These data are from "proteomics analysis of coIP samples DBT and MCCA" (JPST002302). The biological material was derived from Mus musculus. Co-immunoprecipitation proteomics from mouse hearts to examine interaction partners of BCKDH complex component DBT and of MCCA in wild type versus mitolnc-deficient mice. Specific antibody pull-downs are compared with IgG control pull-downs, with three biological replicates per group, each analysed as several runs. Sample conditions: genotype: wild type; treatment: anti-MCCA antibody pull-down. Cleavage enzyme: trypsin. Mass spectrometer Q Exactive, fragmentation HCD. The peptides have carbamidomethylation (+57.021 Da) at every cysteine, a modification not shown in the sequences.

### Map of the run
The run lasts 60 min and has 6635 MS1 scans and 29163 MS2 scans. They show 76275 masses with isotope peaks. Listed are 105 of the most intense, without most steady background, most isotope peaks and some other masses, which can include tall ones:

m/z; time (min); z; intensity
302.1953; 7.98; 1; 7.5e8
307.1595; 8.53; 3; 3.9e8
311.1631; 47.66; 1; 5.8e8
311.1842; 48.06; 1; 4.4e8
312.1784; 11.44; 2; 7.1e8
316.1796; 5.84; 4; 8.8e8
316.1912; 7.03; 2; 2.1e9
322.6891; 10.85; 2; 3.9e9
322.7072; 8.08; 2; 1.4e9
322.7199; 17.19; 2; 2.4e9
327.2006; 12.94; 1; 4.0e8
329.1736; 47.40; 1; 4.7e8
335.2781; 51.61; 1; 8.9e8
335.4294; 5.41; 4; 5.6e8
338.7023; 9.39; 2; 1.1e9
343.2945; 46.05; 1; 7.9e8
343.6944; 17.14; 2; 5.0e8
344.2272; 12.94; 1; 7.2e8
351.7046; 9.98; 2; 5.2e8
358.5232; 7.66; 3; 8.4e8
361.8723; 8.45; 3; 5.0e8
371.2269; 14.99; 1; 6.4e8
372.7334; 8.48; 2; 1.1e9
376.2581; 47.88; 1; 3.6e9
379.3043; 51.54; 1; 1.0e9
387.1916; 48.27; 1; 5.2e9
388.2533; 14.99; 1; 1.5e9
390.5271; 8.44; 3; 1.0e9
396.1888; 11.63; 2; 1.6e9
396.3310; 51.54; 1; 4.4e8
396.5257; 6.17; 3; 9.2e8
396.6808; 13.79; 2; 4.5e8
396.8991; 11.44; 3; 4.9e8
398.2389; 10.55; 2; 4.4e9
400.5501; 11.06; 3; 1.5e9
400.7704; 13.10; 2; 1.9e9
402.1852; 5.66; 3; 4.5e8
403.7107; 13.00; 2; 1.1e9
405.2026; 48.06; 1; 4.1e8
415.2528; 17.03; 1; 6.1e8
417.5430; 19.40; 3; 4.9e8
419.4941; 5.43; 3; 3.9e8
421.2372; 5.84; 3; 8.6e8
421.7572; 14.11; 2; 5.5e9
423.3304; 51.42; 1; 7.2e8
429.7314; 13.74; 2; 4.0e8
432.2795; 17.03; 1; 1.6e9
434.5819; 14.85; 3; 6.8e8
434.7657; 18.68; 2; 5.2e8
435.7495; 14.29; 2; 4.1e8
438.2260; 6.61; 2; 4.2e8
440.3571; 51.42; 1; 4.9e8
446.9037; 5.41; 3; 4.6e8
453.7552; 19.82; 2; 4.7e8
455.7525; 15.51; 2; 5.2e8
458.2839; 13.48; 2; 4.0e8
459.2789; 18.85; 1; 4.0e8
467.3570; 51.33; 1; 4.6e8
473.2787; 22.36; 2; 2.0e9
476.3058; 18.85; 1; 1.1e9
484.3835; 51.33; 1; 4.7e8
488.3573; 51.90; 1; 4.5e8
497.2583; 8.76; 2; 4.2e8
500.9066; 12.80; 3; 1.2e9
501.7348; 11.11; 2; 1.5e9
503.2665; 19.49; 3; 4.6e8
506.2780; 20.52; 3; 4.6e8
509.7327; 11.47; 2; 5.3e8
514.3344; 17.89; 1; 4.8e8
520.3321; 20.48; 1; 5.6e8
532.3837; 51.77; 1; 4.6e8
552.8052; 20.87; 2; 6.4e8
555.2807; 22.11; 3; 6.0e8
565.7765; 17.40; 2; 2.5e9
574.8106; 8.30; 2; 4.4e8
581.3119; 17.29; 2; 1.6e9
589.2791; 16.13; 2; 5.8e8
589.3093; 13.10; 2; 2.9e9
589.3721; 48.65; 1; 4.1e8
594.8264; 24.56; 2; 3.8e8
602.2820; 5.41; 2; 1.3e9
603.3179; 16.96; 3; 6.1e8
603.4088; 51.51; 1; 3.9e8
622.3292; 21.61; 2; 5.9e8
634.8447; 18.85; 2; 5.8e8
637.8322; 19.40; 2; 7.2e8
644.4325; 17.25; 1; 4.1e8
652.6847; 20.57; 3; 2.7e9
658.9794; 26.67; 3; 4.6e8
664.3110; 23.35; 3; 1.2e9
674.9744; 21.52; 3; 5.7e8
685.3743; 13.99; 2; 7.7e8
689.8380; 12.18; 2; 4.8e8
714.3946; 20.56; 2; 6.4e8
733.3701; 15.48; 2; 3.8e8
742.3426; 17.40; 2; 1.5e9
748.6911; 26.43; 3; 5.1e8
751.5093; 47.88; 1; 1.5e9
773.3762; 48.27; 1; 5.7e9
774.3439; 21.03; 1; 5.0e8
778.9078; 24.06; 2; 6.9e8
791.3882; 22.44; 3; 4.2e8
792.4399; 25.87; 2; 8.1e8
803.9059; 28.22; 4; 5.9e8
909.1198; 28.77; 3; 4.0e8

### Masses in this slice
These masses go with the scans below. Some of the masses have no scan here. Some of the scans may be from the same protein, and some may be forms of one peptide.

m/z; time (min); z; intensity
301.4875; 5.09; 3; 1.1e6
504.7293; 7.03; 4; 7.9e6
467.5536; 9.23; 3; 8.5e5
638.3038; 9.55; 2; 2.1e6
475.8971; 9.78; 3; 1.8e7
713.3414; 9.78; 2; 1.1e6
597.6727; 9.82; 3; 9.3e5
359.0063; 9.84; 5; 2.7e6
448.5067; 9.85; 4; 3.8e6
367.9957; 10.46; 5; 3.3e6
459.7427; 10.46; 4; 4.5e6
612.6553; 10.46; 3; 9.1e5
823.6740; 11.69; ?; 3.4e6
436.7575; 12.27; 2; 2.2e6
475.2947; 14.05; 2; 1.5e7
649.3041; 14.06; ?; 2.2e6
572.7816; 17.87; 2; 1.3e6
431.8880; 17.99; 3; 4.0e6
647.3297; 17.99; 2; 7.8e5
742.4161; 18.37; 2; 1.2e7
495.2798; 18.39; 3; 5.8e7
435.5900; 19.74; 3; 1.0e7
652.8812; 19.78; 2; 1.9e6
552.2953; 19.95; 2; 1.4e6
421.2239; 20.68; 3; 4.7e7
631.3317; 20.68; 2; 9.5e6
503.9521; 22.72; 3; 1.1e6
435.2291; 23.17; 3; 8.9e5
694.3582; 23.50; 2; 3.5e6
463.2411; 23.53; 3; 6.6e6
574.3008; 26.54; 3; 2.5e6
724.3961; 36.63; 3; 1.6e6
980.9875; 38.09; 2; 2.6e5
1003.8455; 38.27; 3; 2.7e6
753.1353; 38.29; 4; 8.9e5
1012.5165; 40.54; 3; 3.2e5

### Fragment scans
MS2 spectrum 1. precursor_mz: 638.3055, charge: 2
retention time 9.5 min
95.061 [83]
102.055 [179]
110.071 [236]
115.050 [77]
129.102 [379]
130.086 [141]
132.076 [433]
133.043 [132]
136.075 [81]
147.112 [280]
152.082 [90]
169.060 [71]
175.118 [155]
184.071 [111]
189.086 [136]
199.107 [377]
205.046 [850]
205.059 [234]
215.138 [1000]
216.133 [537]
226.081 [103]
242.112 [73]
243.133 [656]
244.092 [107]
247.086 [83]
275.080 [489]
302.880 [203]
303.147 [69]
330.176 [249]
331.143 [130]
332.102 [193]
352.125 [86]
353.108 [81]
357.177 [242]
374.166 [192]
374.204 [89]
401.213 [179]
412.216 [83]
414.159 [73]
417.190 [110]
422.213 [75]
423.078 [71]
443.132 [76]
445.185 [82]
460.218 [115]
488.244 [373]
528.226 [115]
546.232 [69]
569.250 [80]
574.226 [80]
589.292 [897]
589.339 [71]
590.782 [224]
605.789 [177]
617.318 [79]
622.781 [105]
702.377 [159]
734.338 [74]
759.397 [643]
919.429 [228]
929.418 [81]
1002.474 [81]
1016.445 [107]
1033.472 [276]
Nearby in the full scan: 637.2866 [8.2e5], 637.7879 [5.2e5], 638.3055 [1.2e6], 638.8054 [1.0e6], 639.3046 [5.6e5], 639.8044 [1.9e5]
Candidates: not identified

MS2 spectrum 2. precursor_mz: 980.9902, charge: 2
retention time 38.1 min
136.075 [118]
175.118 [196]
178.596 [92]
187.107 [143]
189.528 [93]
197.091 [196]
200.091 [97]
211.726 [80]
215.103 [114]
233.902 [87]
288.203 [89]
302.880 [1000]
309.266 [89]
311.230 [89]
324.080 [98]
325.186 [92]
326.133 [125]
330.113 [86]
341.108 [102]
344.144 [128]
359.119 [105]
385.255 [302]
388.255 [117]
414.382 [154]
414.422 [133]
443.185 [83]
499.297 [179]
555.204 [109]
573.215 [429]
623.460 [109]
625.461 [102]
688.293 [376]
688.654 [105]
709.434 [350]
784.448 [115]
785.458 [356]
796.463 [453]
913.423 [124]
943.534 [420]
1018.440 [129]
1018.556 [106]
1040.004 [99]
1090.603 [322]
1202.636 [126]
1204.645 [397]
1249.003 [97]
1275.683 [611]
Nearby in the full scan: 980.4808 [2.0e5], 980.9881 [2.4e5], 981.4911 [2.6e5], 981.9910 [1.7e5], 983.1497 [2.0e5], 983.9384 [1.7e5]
Candidates:
  [Acetyl]-ATENDIANFFSPLNPIR (prob. 0.85)
Source protein: Heterogeneous nuclear ribonucleoprotein H3 (Hnrnph3, D3Z3N4)
Ions assigned: [(175.118, "y1+"), (288.203, "y2+"), (385.255, "y3+"), (499.297, "y4+"), (709.434, "y6+"), (796.463, "y7+"), (943.534, "y8+"), (1090.603, "y9+"), (1204.645, "y10+"), (1275.683, "y11+"), (215.103, "b2+"), (344.144, "b3+"), (573.215, "b5+"), (1018.440, "b9+"), (197.091, "b2-H2O+"), (326.133, "b3-H2O+"), (555.204, "b5-H2O+"), (187.107, "a2+"), (325.186, "PLN internal"), (341.108, "END-H2O internal"), (359.119, "END internal")]

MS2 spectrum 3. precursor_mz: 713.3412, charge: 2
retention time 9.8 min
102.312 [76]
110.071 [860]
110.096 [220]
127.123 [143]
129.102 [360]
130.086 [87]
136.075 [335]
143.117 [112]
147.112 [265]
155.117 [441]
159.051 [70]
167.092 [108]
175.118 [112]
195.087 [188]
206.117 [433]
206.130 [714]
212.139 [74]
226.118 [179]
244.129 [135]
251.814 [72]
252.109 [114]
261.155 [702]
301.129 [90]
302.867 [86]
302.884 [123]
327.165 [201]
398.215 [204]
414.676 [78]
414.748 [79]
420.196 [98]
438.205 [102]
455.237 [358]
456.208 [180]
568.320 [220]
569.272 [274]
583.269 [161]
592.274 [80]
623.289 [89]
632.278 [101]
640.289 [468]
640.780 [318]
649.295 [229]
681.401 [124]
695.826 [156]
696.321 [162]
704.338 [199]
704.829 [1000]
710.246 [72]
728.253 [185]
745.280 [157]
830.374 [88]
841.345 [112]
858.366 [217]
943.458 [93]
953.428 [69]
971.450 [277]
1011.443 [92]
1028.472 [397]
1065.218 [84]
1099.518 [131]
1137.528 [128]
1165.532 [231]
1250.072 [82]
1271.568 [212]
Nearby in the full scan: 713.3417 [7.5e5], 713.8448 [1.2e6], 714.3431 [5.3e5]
Candidates:
  [Delta:H(2)C(2)]-KGDECELLGHNK (prob. 0.90)
Source protein: Elongation factor Tu, mitochondrial (Tufm, Q8BFR5)
Ions assigned: [(147.112, "y1+"), (261.155, "y2+"), (398.215, "y3+"), (455.237, "y4+"), (568.320, "y5+"), (681.401, "y6+"), (1099.518, "y9+"), (1271.568, "y11+"), (155.117, "b1+"), (212.139, "b2+"), (327.165, "b3+"), (456.208, "b4+"), (745.280, "b6+"), (858.366, "b7+"), (971.450, "b8+"), (1028.472, "b9+"), (1165.532, "b10+"), (583.269, "b10++"), (640.289, "b11++"), (129.102, "y1-H2O+"), (130.086, "y1-NH3+"), (244.129, "y2-NH3+"), (728.253, "b6-NH3+"), (841.345, "b7-NH3+"), (953.428, "b8-H2O+"), (1011.443, "b9-NH3+"), (127.123, "a1+"), (830.374, "a7+"), (943.458, "a8+"), (1137.528, "a10+"), (704.338, "prec-H2O++"), (704.829, "prec-NH3++"), (167.092, "GH-CO internal"), (195.087, "GH internal"), (252.109, "HN internal"), (110.071, "H immonium")]

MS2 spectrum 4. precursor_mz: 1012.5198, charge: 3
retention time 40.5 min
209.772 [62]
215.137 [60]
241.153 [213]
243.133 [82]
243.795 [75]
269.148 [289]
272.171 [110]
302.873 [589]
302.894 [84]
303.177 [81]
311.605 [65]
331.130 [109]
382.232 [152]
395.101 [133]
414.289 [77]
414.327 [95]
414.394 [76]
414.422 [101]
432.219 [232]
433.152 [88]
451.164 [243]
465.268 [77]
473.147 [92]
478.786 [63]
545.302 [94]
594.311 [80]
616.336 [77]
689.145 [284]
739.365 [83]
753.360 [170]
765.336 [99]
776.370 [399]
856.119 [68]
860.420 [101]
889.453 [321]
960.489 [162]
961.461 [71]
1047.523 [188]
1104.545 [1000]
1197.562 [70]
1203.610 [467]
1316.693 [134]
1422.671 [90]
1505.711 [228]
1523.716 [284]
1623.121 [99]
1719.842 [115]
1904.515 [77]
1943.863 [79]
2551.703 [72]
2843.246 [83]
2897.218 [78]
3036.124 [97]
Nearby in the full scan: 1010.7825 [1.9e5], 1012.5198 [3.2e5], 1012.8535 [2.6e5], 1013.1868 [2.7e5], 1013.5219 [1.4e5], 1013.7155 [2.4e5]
Candidates:
  [Delta:H(2)C(2)]-ELLTEFGYKGEETPVIVGSALCALEQR (prob. 0.75)
Source protein: Elongation factor Tu, mitochondrial (Tufm, Q8BFR5), if the peptide is right
Ions assigned: [(303.177, "y2+"), (432.219, "y3+"), (545.302, "y4+"), (616.336, "y5+"), (776.370, "y6+"), (889.453, "y7+"), (960.489, "y8+"), (1047.523, "y9+"), (1104.545, "y10+"), (1203.610, "y11+"), (1316.693, "y12+"), (269.148, "b2+"), (382.232, "b3+"), (1422.671, "b12+"), (1523.716, "b13+"), (1719.842, "b15+"), (860.420, "b15++"), (465.268, "b4-H2O+"), (594.311, "b5-H2O+"), (961.461, "b8-H2O+"), (1505.711, "b13-H2O+"), (753.360, "b13-H2O++"), (241.153, "a2+"), (215.137, "LT internal"), (243.133, "LE internal")]

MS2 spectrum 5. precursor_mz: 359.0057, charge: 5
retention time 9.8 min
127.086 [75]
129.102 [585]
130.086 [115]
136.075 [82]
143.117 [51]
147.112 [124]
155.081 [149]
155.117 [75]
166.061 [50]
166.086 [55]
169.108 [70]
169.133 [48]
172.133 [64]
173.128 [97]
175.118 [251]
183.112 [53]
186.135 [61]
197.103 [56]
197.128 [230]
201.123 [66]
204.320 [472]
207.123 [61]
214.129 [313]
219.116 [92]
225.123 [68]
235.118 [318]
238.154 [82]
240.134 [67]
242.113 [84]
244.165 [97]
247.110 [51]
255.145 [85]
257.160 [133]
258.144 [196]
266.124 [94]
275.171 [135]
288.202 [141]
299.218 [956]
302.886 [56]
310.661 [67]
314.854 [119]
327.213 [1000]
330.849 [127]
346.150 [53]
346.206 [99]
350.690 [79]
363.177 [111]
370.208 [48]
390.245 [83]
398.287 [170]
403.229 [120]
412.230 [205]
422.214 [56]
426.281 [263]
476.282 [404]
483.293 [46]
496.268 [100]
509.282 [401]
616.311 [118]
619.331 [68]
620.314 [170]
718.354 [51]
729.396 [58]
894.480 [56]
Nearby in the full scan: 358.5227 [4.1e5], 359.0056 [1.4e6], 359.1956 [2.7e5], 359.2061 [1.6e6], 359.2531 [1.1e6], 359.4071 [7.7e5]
Candidates:
  RGLVM[Oxidation]VKPGSIQPHQK (prob. 0.99)
Source protein: Elongation factor Tu, mitochondrial (Tufm, Q8BFR5)
Ions assigned: [(147.112, "y1+"), (275.171, "y2+"), (412.230, "y3+"), (509.282, "y4+"), (255.145, "y4++"), (894.480, "y8+"), (496.268, "y9++"), (214.129, "b2+"), (327.213, "b3+"), (426.281, "b4+"), (129.102, "y1-H2O+"), (130.086, "y1-NH3+"), (257.160, "y2-H2O+"), (258.144, "y2-NH3+"), (620.314, "y5-NH3+"), (310.661, "y5-NH3++"), (197.103, "b2-NH3+"), (186.135, "a2+"), (299.218, "a3+"), (398.287, "a4+"), (346.206, "prec-CH4SO^5"), (127.086, "PG-CO internal"), (155.081, "PG internal"), (173.128, "SI-CO internal"), (183.112, "SI-H2O internal"), (201.123, "SI internal"), (207.123, "PH-CO internal"), (219.116, "VM[Oxidation]-CO internal"), (235.118, "PH internal"), (242.113, "PGS internal"), (247.110, "VM[Oxidation] internal"), (266.124, "HQ internal"), (363.177, "QPH internal"), (370.208, "KPGS internal")]

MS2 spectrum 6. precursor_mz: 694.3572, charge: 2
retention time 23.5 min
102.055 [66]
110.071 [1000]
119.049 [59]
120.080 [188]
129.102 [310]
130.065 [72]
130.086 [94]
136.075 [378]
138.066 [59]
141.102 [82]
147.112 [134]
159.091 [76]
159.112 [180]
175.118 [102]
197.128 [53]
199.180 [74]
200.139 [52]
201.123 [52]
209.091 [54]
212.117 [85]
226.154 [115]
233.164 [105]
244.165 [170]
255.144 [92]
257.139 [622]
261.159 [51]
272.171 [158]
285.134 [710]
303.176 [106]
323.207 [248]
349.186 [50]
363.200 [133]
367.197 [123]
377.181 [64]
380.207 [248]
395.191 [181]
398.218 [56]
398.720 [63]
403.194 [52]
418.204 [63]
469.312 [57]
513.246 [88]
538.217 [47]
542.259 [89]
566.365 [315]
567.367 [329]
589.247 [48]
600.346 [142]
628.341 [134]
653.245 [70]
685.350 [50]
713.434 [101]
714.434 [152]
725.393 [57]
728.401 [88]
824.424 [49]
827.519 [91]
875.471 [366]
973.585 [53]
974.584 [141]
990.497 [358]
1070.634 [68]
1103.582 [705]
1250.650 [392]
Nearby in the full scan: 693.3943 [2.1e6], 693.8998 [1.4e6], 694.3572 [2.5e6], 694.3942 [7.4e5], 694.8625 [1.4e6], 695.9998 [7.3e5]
Candidates:
  HFLDFQGSAIPR (prob. 0.99)
Source protein: Prostaglandin reductase-3 (Ptgr3, Q8BGC4)
Ions assigned: [(175.118, "y1+"), (272.171, "y2+"), (600.346, "y6+"), (728.401, "y7+"), (875.471, "y8+"), (990.497, "y9+"), (1103.582, "y10+"), (1250.650, "y11+"), (285.134, "b2+"), (398.218, "b3+"), (513.246, "b4+"), (255.144, "y2-NH3+"), (380.207, "b3-H2O+"), (257.139, "a2+"), (685.350, "prec-H2O++"), (233.164, "FL-CO internal"), (261.159, "FL internal"), (110.071, "H immonium"), (120.080, "F immonium")]

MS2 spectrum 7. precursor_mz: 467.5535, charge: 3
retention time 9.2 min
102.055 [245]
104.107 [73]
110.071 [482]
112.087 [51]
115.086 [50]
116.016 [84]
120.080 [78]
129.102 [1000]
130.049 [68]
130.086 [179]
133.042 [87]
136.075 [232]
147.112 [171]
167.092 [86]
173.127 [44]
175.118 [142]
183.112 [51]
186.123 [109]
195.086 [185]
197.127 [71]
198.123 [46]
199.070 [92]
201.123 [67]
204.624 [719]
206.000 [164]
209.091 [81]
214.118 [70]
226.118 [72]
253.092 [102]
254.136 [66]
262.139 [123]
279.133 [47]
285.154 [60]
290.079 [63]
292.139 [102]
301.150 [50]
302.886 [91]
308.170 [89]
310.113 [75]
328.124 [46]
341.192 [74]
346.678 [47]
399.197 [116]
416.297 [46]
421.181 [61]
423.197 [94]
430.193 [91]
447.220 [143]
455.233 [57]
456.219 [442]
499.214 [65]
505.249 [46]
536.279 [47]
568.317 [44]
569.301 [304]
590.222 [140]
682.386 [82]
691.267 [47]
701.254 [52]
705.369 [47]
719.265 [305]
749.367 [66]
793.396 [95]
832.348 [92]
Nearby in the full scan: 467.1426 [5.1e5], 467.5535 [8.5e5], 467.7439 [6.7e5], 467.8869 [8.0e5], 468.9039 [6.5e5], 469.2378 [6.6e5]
Candidates:
  KGDECELLGHN[Deamidated]K (prob. 0.99)
Source protein: Elongation factor Tu, mitochondrial (Tufm, Q8BFR5)
Ions assigned: [(147.112, "y1+"), (262.139, "y2+"), (399.197, "y3+"), (456.219, "y4+"), (569.301, "y5+"), (285.154, "y5++"), (682.386, "y6+"), (186.123, "b2+"), (301.150, "b3+"), (430.193, "b4+"), (590.222, "b5+"), (719.265, "b6+"), (832.348, "b7+"), (129.102, "y1-H2O+"), (130.086, "y1-NH3+"), (701.254, "b6-H2O+"), (691.267, "a6+"), (308.170, "LGH internal"), (310.113, "GHN[Deamidated] internal"), (423.197, "LGHN[Deamidated] internal"), (102.055, "E immonium"), (110.071, "H immonium"), (133.042, "C(cam) immonium")]

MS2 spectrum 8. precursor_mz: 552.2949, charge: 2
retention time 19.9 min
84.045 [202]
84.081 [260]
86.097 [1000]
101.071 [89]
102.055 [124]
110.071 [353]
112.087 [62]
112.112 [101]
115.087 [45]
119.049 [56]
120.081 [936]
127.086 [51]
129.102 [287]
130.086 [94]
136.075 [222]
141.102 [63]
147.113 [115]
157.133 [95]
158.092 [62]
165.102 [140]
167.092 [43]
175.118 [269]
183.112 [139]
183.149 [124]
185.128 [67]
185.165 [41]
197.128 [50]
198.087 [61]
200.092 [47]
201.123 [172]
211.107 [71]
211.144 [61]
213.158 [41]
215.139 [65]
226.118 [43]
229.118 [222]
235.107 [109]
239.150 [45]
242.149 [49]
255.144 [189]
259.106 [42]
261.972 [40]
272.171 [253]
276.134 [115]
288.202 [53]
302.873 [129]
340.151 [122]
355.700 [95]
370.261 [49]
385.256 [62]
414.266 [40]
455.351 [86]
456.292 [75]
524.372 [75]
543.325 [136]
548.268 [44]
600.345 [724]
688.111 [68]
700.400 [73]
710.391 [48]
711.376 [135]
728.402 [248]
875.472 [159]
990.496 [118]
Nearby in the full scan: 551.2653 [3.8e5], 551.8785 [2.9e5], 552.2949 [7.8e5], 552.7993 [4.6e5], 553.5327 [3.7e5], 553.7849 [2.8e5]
Relative to scan 6, this peptide measures about 284.12 Da lighter. Recurring here: scan 6's y1+, y2+, y6+, y7+, y8+ and y9+. Shifted by that mass: that scan's b4+ to 229.118 (b2+ here).
Candidates:
  LDFQGSAIPR (prob. 0.99)
Source protein: Prostaglandin reductase-3 (Ptgr3, Q8BGC4)
Ions assigned: [(175.118, "y1+"), (272.171, "y2+"), (385.256, "y3+"), (456.292, "y4+"), (543.325, "y5+"), (600.345, "y6+"), (728.402, "y7+"), (875.472, "y8+"), (990.496, "y9+"), (229.118, "b2+"), (158.092, "y1-NH3+"), (255.144, "y2-NH3+"), (710.391, "y7-H2O+"), (711.376, "y7-NH3+"), (355.700, "y7-H2O++"), (211.107, "b2-H2O+"), (201.123, "a2+"), (157.133, "AI-CO internal"), (183.149, "IP-CO internal"), (185.128, "AI internal"), (211.144, "IP internal"), (276.134, "FQ internal"), (84.045, "Q-NH3 immonium"), (86.097, "L/I immonium"), (101.071, "Q immonium"), (112.087, "R-NH3 immonium"), (120.081, "F immonium")]

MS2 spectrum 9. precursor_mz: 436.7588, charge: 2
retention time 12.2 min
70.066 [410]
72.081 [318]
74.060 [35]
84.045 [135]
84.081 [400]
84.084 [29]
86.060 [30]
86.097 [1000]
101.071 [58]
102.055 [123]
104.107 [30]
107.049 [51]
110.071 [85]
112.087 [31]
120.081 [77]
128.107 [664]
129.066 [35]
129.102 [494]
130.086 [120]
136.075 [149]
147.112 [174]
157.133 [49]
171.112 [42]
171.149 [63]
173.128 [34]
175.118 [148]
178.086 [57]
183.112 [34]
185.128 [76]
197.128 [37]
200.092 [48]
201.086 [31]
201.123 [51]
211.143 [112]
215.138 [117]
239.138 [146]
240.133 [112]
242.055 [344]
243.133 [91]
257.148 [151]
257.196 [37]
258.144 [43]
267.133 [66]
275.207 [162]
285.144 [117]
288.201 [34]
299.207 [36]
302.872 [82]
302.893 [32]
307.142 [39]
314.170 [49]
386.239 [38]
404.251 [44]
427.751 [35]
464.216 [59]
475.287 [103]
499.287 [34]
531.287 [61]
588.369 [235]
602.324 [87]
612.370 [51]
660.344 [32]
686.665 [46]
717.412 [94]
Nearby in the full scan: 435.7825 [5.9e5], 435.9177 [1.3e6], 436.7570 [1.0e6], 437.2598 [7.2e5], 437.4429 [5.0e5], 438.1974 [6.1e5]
Candidates:
  [Acetyl]-LELAEKK (prob. 0.45)
  [Acetyl]-LEIAEKK (prob. 0.45)
These differ only by I and L, which have the same mass.
Source protein: Glycogen debranching enzyme (Agl, F8VPN4) (or a close relative)
Ions assigned under the best match: [(147.112, "y1+"), (275.207, "y2+"), (404.251, "y3+"), (475.287, "y4+"), (588.369, "y5+"), (717.412, "y6+"), (285.144, "b2+"), (129.102, "y1-H2O+"), (130.086, "y1-NH3+"), (257.196, "y2-H2O+"), (386.239, "y3-H2O+"), (267.133, "b2-H2O+"), (128.107, "a1+"), (257.148, "a2+"), (427.751, "prec-H2O++"), (314.170, "ELA internal"), (84.045, "E-H2O immonium"), (84.081, "K-NH3 immonium"), (86.097, "L/I immonium"), (102.055, "E immonium")]

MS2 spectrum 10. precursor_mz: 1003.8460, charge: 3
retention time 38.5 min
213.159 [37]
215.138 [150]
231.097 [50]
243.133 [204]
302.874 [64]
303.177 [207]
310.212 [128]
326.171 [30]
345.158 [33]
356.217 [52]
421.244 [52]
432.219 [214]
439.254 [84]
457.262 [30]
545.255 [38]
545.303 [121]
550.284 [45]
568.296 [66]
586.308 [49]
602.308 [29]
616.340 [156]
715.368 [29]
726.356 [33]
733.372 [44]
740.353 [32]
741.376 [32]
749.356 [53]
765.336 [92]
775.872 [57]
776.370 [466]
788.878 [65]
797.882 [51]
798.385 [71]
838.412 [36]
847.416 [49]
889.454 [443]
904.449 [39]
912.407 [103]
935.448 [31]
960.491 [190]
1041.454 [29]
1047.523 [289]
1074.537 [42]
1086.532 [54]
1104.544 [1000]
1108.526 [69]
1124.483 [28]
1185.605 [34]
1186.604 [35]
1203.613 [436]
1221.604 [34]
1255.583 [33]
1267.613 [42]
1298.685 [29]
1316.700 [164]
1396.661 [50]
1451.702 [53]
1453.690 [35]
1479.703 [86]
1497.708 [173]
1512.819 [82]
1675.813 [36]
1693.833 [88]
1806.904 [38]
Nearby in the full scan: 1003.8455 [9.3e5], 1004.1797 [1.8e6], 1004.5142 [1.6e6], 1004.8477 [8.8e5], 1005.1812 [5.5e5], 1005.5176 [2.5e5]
Candidates:
  ELLTEFGYKGEETPVIVGSALCALEQR (prob. 0.99)
Source protein: Elongation factor Tu, mitochondrial (Tufm, Q8BFR5)
Ions assigned: [(303.177, "y2+"), (432.219, "y3+"), (545.303, "y4+"), (616.340, "y5+"), (776.370, "y6+"), (889.454, "y7+"), (960.491, "y8+"), (1047.523, "y9+"), (1104.544, "y10+"), (1203.613, "y11+"), (602.308, "y11++"), (1316.700, "y12+"), (1512.819, "y14+"), (243.133, "b2+"), (356.217, "b3+"), (457.262, "b4+"), (586.308, "b5+"), (733.372, "b6+"), (1267.613, "b11+"), (1396.661, "b12+"), (1497.708, "b13+"), (749.356, "b13++"), (797.882, "b14++"), (1693.833, "b15+"), (847.416, "b15++"), (1806.904, "b16+"), (1086.532, "y10-H2O+"), (1185.605, "y11-H2O+"), (1298.685, "y12-H2O+"), (439.254, "b4-H2O+"), (568.296, "b5-H2O+"), (715.368, "b6-H2O+"), (935.448, "b8-H2O+"), (1479.703, "b13-H2O+"), (740.353, "b13-H2O++"), (788.878, "b14-H2O++"), (1675.813, "b15-H2O+"), (838.412, "b15-H2O++"), (215.138, "a2+"), (213.159, "VI internal"), (231.097, "TE internal"), (310.212, "PVI internal"), (345.158, "ALC internal"), (798.385, "b14++ M+1"), (1186.604, "y11-H2O+ M+1")]

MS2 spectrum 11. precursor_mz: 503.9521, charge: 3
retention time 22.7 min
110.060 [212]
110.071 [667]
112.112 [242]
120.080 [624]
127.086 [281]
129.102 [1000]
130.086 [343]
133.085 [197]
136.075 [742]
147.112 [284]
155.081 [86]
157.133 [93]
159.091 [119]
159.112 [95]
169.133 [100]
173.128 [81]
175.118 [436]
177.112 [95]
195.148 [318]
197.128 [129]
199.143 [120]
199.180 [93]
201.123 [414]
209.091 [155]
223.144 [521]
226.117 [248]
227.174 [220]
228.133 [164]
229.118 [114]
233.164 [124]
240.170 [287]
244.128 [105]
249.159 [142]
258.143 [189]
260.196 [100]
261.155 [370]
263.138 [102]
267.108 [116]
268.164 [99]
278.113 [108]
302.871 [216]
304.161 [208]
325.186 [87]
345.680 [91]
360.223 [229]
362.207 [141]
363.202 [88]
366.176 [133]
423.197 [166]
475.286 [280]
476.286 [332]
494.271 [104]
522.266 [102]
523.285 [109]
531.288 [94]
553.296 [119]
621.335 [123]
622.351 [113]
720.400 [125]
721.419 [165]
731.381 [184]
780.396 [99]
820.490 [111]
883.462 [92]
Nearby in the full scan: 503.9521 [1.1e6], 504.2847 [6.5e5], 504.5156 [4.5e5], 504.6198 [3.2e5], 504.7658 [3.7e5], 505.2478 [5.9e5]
Candidates:
  [Delta:H(2)C(2)]-QIGVEHVVVYVNK (prob. 0.90)
Source protein: Elongation factor Tu, mitochondrial (Tufm, Q8BFR5)
Ions assigned: [(147.112, "y1+"), (261.155, "y2+"), (360.223, "y3+"), (523.285, "y4+"), (622.351, "y5+"), (721.419, "y6+"), (820.490, "y7+"), (155.081, "b1+"), (268.164, "b2+"), (325.186, "b3+"), (553.296, "b5+"), (345.680, "b6++"), (129.102, "y1-H2O+"), (130.086, "y1-NH3+"), (244.128, "y2-NH3+"), (127.086, "a1+"), (240.170, "a2+"), (362.207, "VVY internal"), (366.176, "VEH internal"), (423.197, "GVEH internal"), (110.071, "H immonium"), (136.075, "Y immonium")]

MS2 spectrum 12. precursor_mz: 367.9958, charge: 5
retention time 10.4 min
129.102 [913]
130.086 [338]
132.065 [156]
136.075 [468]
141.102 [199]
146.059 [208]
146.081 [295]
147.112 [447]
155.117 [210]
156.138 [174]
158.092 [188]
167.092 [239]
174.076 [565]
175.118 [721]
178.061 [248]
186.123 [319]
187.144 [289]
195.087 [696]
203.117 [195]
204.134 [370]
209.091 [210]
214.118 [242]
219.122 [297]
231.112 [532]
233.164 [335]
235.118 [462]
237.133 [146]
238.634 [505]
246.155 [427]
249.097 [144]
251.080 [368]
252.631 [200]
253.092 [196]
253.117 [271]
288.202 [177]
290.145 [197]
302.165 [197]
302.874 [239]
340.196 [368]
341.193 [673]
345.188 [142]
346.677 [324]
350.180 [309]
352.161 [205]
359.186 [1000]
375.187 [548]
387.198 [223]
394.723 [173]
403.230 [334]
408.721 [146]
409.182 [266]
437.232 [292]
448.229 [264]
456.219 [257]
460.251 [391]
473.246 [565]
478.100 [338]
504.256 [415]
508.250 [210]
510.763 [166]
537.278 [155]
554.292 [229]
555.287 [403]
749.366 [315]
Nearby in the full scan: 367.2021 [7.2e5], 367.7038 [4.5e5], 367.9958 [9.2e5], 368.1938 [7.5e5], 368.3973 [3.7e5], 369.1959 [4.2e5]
Candidates:
  [Delta:H(2)C(2)]-DKPHVNVGTIGHVDHGK (prob. 0.90)
Source protein: Elongation factor Tu, mitochondrial (Tufm, Q8BFR5)
Ions assigned: [(147.112, "y1+"), (204.134, "y2+"), (341.193, "y3+"), (456.219, "y4+"), (555.287, "y5+"), (346.677, "y6++"), (749.366, "y7+"), (375.187, "y7++"), (510.763, "y10++"), (504.256, "b4+"), (252.631, "b4++"), (302.165, "b5++"), (359.186, "b6++"), (408.721, "b7++"), (437.232, "b8++"), (129.102, "y1-H2O+"), (130.086, "y1-NH3+"), (186.123, "y2-H2O+"), (537.278, "y5-H2O+"), (473.246, "y9-H2O++"), (253.117, "b2-NH3+"), (350.180, "b6-H2O++"), (352.161, "HVD internal"), (409.182, "GHVD internal"), (448.229, "PHVN internal")]

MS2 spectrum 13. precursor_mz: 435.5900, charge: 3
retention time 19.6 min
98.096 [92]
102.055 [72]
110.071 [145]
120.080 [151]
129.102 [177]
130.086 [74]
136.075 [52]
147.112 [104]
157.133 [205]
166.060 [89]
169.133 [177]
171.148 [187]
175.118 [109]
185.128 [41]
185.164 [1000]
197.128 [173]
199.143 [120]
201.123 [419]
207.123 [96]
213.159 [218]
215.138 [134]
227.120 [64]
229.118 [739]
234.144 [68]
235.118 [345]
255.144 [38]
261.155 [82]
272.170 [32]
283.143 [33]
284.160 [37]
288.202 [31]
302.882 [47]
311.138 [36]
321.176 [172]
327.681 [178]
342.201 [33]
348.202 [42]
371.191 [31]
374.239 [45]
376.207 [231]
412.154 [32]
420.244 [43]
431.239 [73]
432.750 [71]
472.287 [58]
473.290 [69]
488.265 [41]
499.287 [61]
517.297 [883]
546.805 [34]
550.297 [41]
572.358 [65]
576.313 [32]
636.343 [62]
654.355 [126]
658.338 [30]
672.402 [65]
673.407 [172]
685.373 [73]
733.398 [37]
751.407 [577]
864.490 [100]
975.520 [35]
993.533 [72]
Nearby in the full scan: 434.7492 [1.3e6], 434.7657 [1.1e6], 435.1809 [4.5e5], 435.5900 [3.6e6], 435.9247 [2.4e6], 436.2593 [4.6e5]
Candidates:
  LVVELPHPVSSK (prob. 0.99)
Source protein: Prostaglandin reductase-3 (Ptgr3, Q8BGC4)
Ions assigned: [(147.112, "y1+"), (234.144, "y2+"), (321.176, "y3+"), (420.244, "y4+"), (517.297, "y5+"), (654.355, "y6+"), (327.681, "y6++"), (751.407, "y7+"), (376.207, "y7++"), (864.490, "y8+"), (432.750, "y8++"), (993.533, "y9+"), (546.805, "y10++"), (213.159, "b2+"), (129.102, "y1-H2O+"), (130.086, "y1-NH3+"), (499.287, "y5-H2O+"), (636.343, "y6-H2O+"), (733.398, "y7-H2O+"), (975.520, "y9-H2O+"), (488.265, "y9-H2O++"), (185.164, "a2+"), (169.133, "PV-CO internal"), (171.148, "VV-CO internal"), (197.128, "PV internal"), (199.143, "VV internal"), (201.123, "VE-CO internal"), (207.123, "PH-CO internal"), (229.118, "VE internal"), (235.118, "PH internal"), (284.160, "PVS internal"), (342.201, "VEL internal"), (348.202, "LPH internal"), (371.191, "PVSS internal"), (431.239, "PHPV internal"), (102.055, "E immonium"), (110.071, "H immonium")]

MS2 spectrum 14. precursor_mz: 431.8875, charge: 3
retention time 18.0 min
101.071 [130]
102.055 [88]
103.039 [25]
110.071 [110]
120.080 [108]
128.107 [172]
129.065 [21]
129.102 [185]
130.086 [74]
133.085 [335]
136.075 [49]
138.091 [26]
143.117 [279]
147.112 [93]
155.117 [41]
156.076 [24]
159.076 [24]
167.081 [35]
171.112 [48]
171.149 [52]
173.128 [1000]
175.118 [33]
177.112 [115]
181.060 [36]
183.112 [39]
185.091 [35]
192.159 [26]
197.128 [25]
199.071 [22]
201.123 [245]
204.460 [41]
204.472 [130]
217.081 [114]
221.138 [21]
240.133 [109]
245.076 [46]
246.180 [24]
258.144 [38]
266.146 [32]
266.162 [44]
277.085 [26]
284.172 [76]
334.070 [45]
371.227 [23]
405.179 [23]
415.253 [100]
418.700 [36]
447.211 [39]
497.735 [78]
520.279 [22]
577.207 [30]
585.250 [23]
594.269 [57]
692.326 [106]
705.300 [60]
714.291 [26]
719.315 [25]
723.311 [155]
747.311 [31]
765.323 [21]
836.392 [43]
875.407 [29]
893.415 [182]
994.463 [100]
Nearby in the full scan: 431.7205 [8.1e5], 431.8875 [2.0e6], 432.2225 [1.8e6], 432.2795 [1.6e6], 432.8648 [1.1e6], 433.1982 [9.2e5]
Candidates:
  TVVTGIEM[Dioxidation]FHK (prob. 0.85)
Source protein: Elongation factor Tu, mitochondrial (Tufm, Q8BFR5)
Ions assigned: [(147.112, "y1+"), (284.172, "y2+"), (594.269, "y4+"), (723.311, "y5+"), (836.392, "y6+"), (418.700, "y6++"), (893.415, "y7+"), (447.211, "y7++"), (994.463, "y8+"), (497.735, "y8++"), (201.123, "b2+"), (129.102, "y1-H2O+"), (130.086, "y1-NH3+"), (266.162, "y2-H2O+"), (705.300, "y5-H2O+"), (875.407, "y7-H2O+"), (183.112, "b2-H2O+"), (173.128, "a2+"), (143.117, "GI-CO internal"), (159.076, "TG internal"), (171.112, "GI internal"), (240.133, "VTG-H2O internal"), (258.144, "VTG internal"), (371.227, "VTGI internal"), (577.207, "EM[Dioxidation]FH internal"), (102.055, "E immonium"), (110.071, "H immonium"), (120.080, "F immonium")]

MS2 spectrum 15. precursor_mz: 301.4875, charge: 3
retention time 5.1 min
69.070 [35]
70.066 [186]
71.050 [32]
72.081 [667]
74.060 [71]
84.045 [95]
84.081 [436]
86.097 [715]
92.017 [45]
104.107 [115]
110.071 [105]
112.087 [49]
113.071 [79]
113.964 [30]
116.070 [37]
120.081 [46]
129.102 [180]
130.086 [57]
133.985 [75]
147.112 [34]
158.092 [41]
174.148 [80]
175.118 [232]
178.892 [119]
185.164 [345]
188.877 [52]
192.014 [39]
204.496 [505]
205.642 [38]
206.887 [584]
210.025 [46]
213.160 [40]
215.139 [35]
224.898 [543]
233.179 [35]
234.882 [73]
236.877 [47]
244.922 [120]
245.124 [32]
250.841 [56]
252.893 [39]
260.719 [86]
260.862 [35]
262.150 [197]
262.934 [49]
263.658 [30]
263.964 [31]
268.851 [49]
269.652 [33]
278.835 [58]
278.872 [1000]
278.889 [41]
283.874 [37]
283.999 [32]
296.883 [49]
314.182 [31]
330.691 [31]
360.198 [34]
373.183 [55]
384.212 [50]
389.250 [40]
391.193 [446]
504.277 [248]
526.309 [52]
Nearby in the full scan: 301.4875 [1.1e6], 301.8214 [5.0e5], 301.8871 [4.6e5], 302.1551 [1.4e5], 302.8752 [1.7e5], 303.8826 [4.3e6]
Candidates:
  AGM[Oxidation]THTLR (prob. 0.90)
Source protein: Large ribosomal subunit protein uL3-like (Rpl3l, E9PWZ3)
Ions assigned: [(175.118, "y1+"), (389.250, "y3+"), (526.309, "y4+"), (263.658, "y4++"), (314.182, "y5++"), (158.092, "y1-NH3+"), (74.060, "T immonium"), (86.097, "L/I immonium"), (110.071, "H immonium"), (112.087, "R-NH3 immonium")]

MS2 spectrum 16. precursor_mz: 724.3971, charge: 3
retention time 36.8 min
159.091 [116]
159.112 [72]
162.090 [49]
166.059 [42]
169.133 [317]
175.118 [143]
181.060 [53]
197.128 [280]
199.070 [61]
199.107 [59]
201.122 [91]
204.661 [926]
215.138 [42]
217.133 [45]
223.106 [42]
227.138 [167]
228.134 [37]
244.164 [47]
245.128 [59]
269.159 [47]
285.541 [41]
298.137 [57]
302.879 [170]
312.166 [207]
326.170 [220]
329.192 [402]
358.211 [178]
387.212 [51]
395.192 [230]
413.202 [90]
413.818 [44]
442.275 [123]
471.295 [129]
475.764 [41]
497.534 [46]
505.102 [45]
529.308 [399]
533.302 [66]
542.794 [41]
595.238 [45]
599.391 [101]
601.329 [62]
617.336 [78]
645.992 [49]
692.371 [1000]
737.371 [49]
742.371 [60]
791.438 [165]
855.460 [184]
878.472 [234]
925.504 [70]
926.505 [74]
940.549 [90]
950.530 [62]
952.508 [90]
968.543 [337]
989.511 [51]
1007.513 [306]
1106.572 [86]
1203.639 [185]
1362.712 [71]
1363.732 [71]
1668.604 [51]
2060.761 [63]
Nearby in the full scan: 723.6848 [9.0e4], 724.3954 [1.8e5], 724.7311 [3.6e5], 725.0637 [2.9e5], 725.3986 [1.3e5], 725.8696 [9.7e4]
Candidates:
  [Delta:H(2)C(2)]-DLDKPFLLPVESVYSIPGR (prob. 0.80)
Source protein: Elongation factor Tu, mitochondrial (Tufm, Q8BFR5), if the peptide is right
Ions assigned: [(175.118, "y1+"), (329.192, "y3+"), (442.275, "y4+"), (529.308, "y5+"), (692.371, "y6+"), (791.438, "y7+"), (878.472, "y8+"), (1007.513, "y9+"), (1106.572, "y10+"), (1203.639, "y11+"), (742.371, "b6+"), (855.460, "b7+"), (968.543, "b8+"), (533.302, "b9++"), (312.166, "y3-NH3+"), (989.511, "y9-H2O+"), (950.530, "b8-H2O+"), (227.138, "a2+"), (940.549, "a8+"), (169.133, "PV-CO internal"), (197.128, "PV internal"), (201.122, "SI internal"), (217.133, "PF-CO internal"), (245.128, "PF internal"), (326.170, "PVE internal"), (358.211, "PFL internal"), (413.202, "PVES internal"), (471.295, "PFLL internal")]

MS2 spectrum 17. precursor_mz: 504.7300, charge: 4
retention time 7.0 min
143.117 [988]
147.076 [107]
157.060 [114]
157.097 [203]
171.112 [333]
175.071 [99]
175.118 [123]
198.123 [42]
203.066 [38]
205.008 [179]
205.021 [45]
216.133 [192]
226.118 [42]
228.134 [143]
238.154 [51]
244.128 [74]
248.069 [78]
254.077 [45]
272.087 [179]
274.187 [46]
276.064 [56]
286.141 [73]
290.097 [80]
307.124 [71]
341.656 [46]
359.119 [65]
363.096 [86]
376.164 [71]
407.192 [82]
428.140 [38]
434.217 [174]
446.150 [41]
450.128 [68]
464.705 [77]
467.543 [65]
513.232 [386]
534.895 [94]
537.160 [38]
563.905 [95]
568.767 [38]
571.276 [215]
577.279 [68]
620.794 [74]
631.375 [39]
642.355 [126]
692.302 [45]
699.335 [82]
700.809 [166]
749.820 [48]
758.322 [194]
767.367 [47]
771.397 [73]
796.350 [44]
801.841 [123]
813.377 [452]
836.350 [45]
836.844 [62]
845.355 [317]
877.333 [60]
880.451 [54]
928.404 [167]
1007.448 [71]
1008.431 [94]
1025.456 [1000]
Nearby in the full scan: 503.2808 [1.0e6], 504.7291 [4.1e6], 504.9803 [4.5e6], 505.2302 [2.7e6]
Candidates: not identified

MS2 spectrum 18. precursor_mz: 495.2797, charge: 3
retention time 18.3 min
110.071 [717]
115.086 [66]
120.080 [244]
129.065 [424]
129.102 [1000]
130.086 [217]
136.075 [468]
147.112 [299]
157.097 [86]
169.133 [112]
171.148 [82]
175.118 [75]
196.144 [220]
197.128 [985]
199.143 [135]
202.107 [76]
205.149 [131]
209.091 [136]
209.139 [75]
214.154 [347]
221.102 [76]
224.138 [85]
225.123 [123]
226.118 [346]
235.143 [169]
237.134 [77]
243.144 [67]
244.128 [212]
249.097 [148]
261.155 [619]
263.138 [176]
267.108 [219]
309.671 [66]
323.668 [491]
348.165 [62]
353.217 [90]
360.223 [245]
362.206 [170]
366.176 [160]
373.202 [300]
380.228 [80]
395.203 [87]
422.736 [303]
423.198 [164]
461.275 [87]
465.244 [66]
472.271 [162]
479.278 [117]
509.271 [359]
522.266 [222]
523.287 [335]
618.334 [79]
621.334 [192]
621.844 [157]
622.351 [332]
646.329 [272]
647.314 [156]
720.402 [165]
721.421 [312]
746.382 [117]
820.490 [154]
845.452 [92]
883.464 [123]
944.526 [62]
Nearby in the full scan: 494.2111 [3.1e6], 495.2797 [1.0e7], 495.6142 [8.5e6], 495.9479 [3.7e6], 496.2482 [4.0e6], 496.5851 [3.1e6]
Against scan 11, this peptide measures about 26.02 Da lighter. Recurring here: that scan's y1+, y2+, y3+, y4+, y5+, y6+ and y7+.
Candidates:
  QIGVEHVVVYVNK (prob. 0.99)
Source protein: Elongation factor Tu, mitochondrial (Tufm, Q8BFR5)
Ions assigned: [(147.112, "y1+"), (261.155, "y2+"), (360.223, "y3+"), (523.287, "y4+"), (622.351, "y5+"), (721.421, "y6+"), (820.490, "y7+"), (479.278, "y8++"), (621.844, "y11++"), (129.102, "y1-H2O+"), (130.086, "y1-NH3+"), (243.144, "y2-H2O+"), (244.128, "y2-NH3+"), (224.138, "b2-H2O+"), (225.123, "b2-NH3+"), (380.228, "b4-H2O+"), (509.271, "b5-H2O+"), (646.329, "b6-H2O+"), (647.314, "b6-NH3+"), (323.668, "b6-H2O++"), (746.382, "b7-NH3+"), (373.202, "b7-H2O++"), (845.452, "b8-NH3+"), (422.736, "b8-H2O++"), (944.526, "b9-NH3+"), (472.271, "b9-H2O++"), (214.154, "a2+"), (157.097, "GV internal"), (171.148, "VV-CO internal"), (199.143, "VV internal"), (209.139, "HV-CO internal"), (235.143, "VY-CO internal"), (237.134, "HV internal"), (249.097, "EH-H2O internal"), (263.138, "VY internal"), (267.108, "EH internal"), (348.165, "VEH-H2O internal"), (362.206, "VVY internal"), (366.176, "VEH internal"), (423.198, "GVEH internal"), (461.275, "VVVY internal"), (465.244, "VEHV internal"), (110.071, "H immonium"), (136.075, "Y immonium")]

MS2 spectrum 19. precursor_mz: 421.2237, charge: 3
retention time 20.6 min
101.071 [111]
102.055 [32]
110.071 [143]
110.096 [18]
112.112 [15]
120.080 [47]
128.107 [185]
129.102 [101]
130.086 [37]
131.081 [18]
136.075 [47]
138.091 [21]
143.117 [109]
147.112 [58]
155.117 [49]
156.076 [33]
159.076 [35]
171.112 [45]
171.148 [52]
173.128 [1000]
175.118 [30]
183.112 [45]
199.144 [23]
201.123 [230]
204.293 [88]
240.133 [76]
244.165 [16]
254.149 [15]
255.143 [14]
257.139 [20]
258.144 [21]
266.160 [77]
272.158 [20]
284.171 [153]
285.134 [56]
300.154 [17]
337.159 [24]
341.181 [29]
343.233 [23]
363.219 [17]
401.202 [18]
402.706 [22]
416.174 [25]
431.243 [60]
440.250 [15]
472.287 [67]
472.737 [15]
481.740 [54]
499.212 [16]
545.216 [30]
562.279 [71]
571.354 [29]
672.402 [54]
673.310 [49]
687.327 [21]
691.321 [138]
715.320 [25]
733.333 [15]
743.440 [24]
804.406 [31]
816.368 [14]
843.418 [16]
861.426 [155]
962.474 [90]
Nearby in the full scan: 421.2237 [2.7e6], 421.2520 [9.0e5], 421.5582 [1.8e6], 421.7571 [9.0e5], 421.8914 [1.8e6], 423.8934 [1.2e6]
Relative to scan 14, the neutral mass is about 31.99 Da lighter. The peaks in common include that scan's b2+, y1+ and y2+. Moved by the same mass, divided by the ion's charge: that scan's y4+ to 562.279, y5+ to 691.321, y6+ to 804.406, y6++ to 402.706, y7+ to 861.426.
Candidates:
  TVVTGIEMFHK (prob. 0.99)
Source protein: Elongation factor Tu, mitochondrial (Tufm, Q8BFR5)
Ions assigned: [(147.112, "y1+"), (284.171, "y2+"), (431.243, "y3+"), (562.279, "y4+"), (691.321, "y5+"), (804.406, "y6+"), (402.706, "y6++"), (861.426, "y7+"), (962.474, "y8+"), (481.740, "y8++"), (201.123, "b2+"), (129.102, "y1-H2O+"), (130.086, "y1-NH3+"), (266.160, "y2-H2O+"), (673.310, "y5-H2O+"), (337.159, "y5-H2O++"), (843.418, "y7-H2O+"), (472.737, "y8-H2O++"), (183.112, "b2-H2O+"), (440.250, "b5-H2O+"), (173.128, "a2+"), (131.081, "TG-CO internal"), (159.076, "TG internal"), (171.148, "VV-CO internal"), (199.144, "VV internal"), (240.133, "VTG-H2O internal"), (257.139, "FH-CO internal"), (258.144, "VTG internal"), (285.134, "FH internal"), (300.154, "GIE internal"), (401.202, "TGIE internal"), (416.174, "MFH internal"), (545.216, "EMFH internal"), (102.055, "E immonium"), (110.071, "H immonium"), (120.080, "F immonium")]
Looks chimeric with: VATVSLPR (2+), giving b2+ 171.112, y1+ 175.118, b3+ 272.158, y4+ 472.287, y5+ 571.354, y6+ 672.402, y7+ 743.440

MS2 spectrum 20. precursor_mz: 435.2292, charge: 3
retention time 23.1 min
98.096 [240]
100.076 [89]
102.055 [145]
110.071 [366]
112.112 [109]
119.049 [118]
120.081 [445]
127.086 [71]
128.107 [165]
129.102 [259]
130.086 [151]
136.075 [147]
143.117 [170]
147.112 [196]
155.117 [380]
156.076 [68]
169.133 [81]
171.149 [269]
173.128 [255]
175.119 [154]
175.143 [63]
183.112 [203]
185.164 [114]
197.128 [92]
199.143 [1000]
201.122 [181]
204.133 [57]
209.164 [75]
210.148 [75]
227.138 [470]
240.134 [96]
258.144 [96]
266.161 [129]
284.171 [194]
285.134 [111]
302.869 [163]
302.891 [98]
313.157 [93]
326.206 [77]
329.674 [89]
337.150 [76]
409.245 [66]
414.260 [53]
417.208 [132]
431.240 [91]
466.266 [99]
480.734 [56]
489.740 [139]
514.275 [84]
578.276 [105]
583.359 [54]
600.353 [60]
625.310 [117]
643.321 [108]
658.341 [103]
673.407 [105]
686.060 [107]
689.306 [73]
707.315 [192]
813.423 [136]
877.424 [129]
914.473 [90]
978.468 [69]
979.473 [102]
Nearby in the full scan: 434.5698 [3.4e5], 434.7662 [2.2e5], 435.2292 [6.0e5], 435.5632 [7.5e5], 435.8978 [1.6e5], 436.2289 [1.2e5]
Relative to scan 19, this peptide measures about 42.02 Da heavier. Shared peaks include that scan's y1+, y2+ and y3+.
Candidates:
  [Delta:H(2)C(2)]-TVVTGIEM[Oxidation]FHK (prob. 0.60)
Source protein: Elongation factor Tu, mitochondrial (Tufm, Q8BFR5), if the peptide is right
Ions assigned: [(147.112, "y1+"), (284.171, "y2+"), (431.240, "y3+"), (578.276, "y4+"), (707.315, "y5+"), (877.424, "y7+"), (978.468, "y8+"), (489.740, "y8++"), (227.138, "b2+"), (326.206, "b3+"), (129.102, "y1-H2O+"), (130.086, "y1-NH3+"), (266.161, "y2-H2O+"), (514.275, "y4-CH4SO+"), (643.321, "y5-CH4SO+"), (689.306, "y5-H2O+"), (813.423, "y7-CH4SO+"), (914.473, "y8-CH4SO+"), (480.734, "y8-H2O++"), (409.245, "b4-H2O+"), (466.266, "b5-H2O+"), (100.076, "a1+"), (199.143, "a2+"), (173.128, "VT-CO internal"), (183.112, "VT-H2O internal"), (201.122, "VT internal"), (240.134, "VTG-H2O internal"), (258.144, "VTG internal"), (285.134, "FH internal"), (102.055, "E immonium"), (110.071, "H immonium"), (120.081, "F immonium")]

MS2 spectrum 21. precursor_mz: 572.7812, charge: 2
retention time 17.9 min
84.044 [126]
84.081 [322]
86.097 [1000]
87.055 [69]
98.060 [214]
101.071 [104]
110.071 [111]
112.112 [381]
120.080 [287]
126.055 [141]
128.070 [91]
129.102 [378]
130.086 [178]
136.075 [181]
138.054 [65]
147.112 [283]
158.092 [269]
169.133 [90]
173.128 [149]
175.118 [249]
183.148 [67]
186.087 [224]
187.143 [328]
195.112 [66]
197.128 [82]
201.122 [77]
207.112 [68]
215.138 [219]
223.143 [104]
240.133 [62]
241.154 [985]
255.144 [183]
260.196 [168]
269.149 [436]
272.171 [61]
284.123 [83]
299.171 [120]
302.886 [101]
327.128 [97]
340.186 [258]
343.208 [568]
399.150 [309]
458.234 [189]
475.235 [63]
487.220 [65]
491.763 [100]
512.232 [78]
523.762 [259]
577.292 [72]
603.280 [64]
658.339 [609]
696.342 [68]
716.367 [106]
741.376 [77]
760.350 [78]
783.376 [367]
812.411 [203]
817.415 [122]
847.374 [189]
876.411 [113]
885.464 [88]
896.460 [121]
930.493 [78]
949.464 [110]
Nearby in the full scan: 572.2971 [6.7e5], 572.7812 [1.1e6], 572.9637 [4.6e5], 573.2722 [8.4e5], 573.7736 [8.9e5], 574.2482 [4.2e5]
Candidates:
  [Delta:H(2)C(2)]-ELAM[Oxidation]PGEDLK (prob. 0.90)
Source protein: Elongation factor Tu, mitochondrial (Tufm, Q8BFR5)
Ions assigned: [(147.112, "y1+"), (260.196, "y2+"), (658.339, "y6+"), (876.411, "y8+"), (269.149, "b2+"), (340.186, "b3+"), (487.220, "b4+"), (129.102, "y1-H2O+"), (130.086, "y1-NH3+"), (741.376, "y7-CH4SO+"), (812.411, "y8-CH4SO+"), (128.070, "a1+"), (241.154, "a2+"), (284.123, "PGE internal"), (399.150, "PGED internal"), (512.232, "PGEDL internal"), (84.044, "E-H2O immonium"), (84.081, "K-NH3 immonium"), (86.097, "L/I immonium")]

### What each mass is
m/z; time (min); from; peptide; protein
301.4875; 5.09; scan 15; AGM[Oxidation]THTLR; Rpl3l
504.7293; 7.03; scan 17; unassigned; -
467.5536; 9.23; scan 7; KGDECELLGHN[Deamidated]K; Tufm
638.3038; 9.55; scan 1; unassigned; -
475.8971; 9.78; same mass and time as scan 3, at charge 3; [Delta:H(2)C(2)]-KGDECELLGHNK; Tufm
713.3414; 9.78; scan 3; [Delta:H(2)C(2)]-KGDECELLGHNK; Tufm
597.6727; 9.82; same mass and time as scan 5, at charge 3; RGLVM[Oxidation]VKPGSIQPHQK; Tufm
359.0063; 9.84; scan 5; RGLVM[Oxidation]VKPGSIQPHQK; Tufm
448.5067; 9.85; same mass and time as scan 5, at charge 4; RGLVM[Oxidation]VKPGSIQPHQK; Tufm
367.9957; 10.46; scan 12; [Delta:H(2)C(2)]-DKPHVNVGTIGHVDHGK; Tufm
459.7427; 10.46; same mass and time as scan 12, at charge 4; [Delta:H(2)C(2)]-DKPHVNVGTIGHVDHGK; Tufm
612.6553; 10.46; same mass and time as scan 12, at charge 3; [Delta:H(2)C(2)]-DKPHVNVGTIGHVDHGK; Tufm
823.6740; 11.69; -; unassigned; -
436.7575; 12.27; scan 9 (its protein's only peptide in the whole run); [Acetyl]-LELAEKK (I or L uncertain); Agl (or a close relative) (rests on one peptide)
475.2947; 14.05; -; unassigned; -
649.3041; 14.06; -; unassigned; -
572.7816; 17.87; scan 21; [Delta:H(2)C(2)]-ELAM[Oxidation]PGEDLK; Tufm
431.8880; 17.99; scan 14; TVVTGIEM[Dioxidation]FHK; Tufm
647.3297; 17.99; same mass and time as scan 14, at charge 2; TVVTGIEM[Dioxidation]FHK; Tufm
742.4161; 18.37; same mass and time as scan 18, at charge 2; QIGVEHVVVYVNK; Tufm
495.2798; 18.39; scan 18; QIGVEHVVVYVNK; Tufm
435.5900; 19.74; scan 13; LVVELPHPVSSK; Ptgr3
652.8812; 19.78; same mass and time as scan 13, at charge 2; LVVELPHPVSSK; Ptgr3
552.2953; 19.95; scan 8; LDFQGSAIPR; Ptgr3
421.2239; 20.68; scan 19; TVVTGIEMFHK; Tufm
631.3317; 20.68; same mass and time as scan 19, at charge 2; TVVTGIEMFHK; Tufm
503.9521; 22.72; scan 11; [Delta:H(2)C(2)]-QIGVEHVVVYVNK; Tufm
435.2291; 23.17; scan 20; [Delta:H(2)C(2)]-TVVTGIEM[Oxidation]FHK (uncertain); Tufm, if the peptide is right
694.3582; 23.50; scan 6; HFLDFQGSAIPR; Ptgr3
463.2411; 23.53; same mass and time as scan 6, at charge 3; HFLDFQGSAIPR; Ptgr3
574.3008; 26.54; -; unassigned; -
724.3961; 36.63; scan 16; [Delta:H(2)C(2)]-DLDKPFLLPVESVYSIPGR (uncertain); Tufm, if the peptide is right
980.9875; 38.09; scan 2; [Acetyl]-ATENDIANFFSPLNPIR; Hnrnph3
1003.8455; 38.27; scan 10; ELLTEFGYKGEETPVIVGSALCALEQR; Tufm
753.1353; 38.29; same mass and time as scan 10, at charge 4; ELLTEFGYKGEETPVIVGSALCALEQR; Tufm
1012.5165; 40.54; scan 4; [Delta:H(2)C(2)]-ELLTEFGYKGEETPVIVGSALCALEQR (uncertain); Tufm, if the peptide is right

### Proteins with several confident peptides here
- Scans 3, 5, 7, 10, 11, 12, 14, 18, 19 and 21: 7 peptides of Elongation factor Tu, mitochondrial (Tufm, Q8BFR5). These scans cover residues 54-70, 170-182, 201-227, 286-297, 301-311, 336-351 and 396-405 of its 452 residues. Scans 4, 16 and 20 may belong here too.
- Scans 6, 8 and 13: 3 peptides of Prostaglandin reductase-3 (Ptgr3, Q8BGC4). These scans cover residues 20-31 and 365-376 of its 377 residues.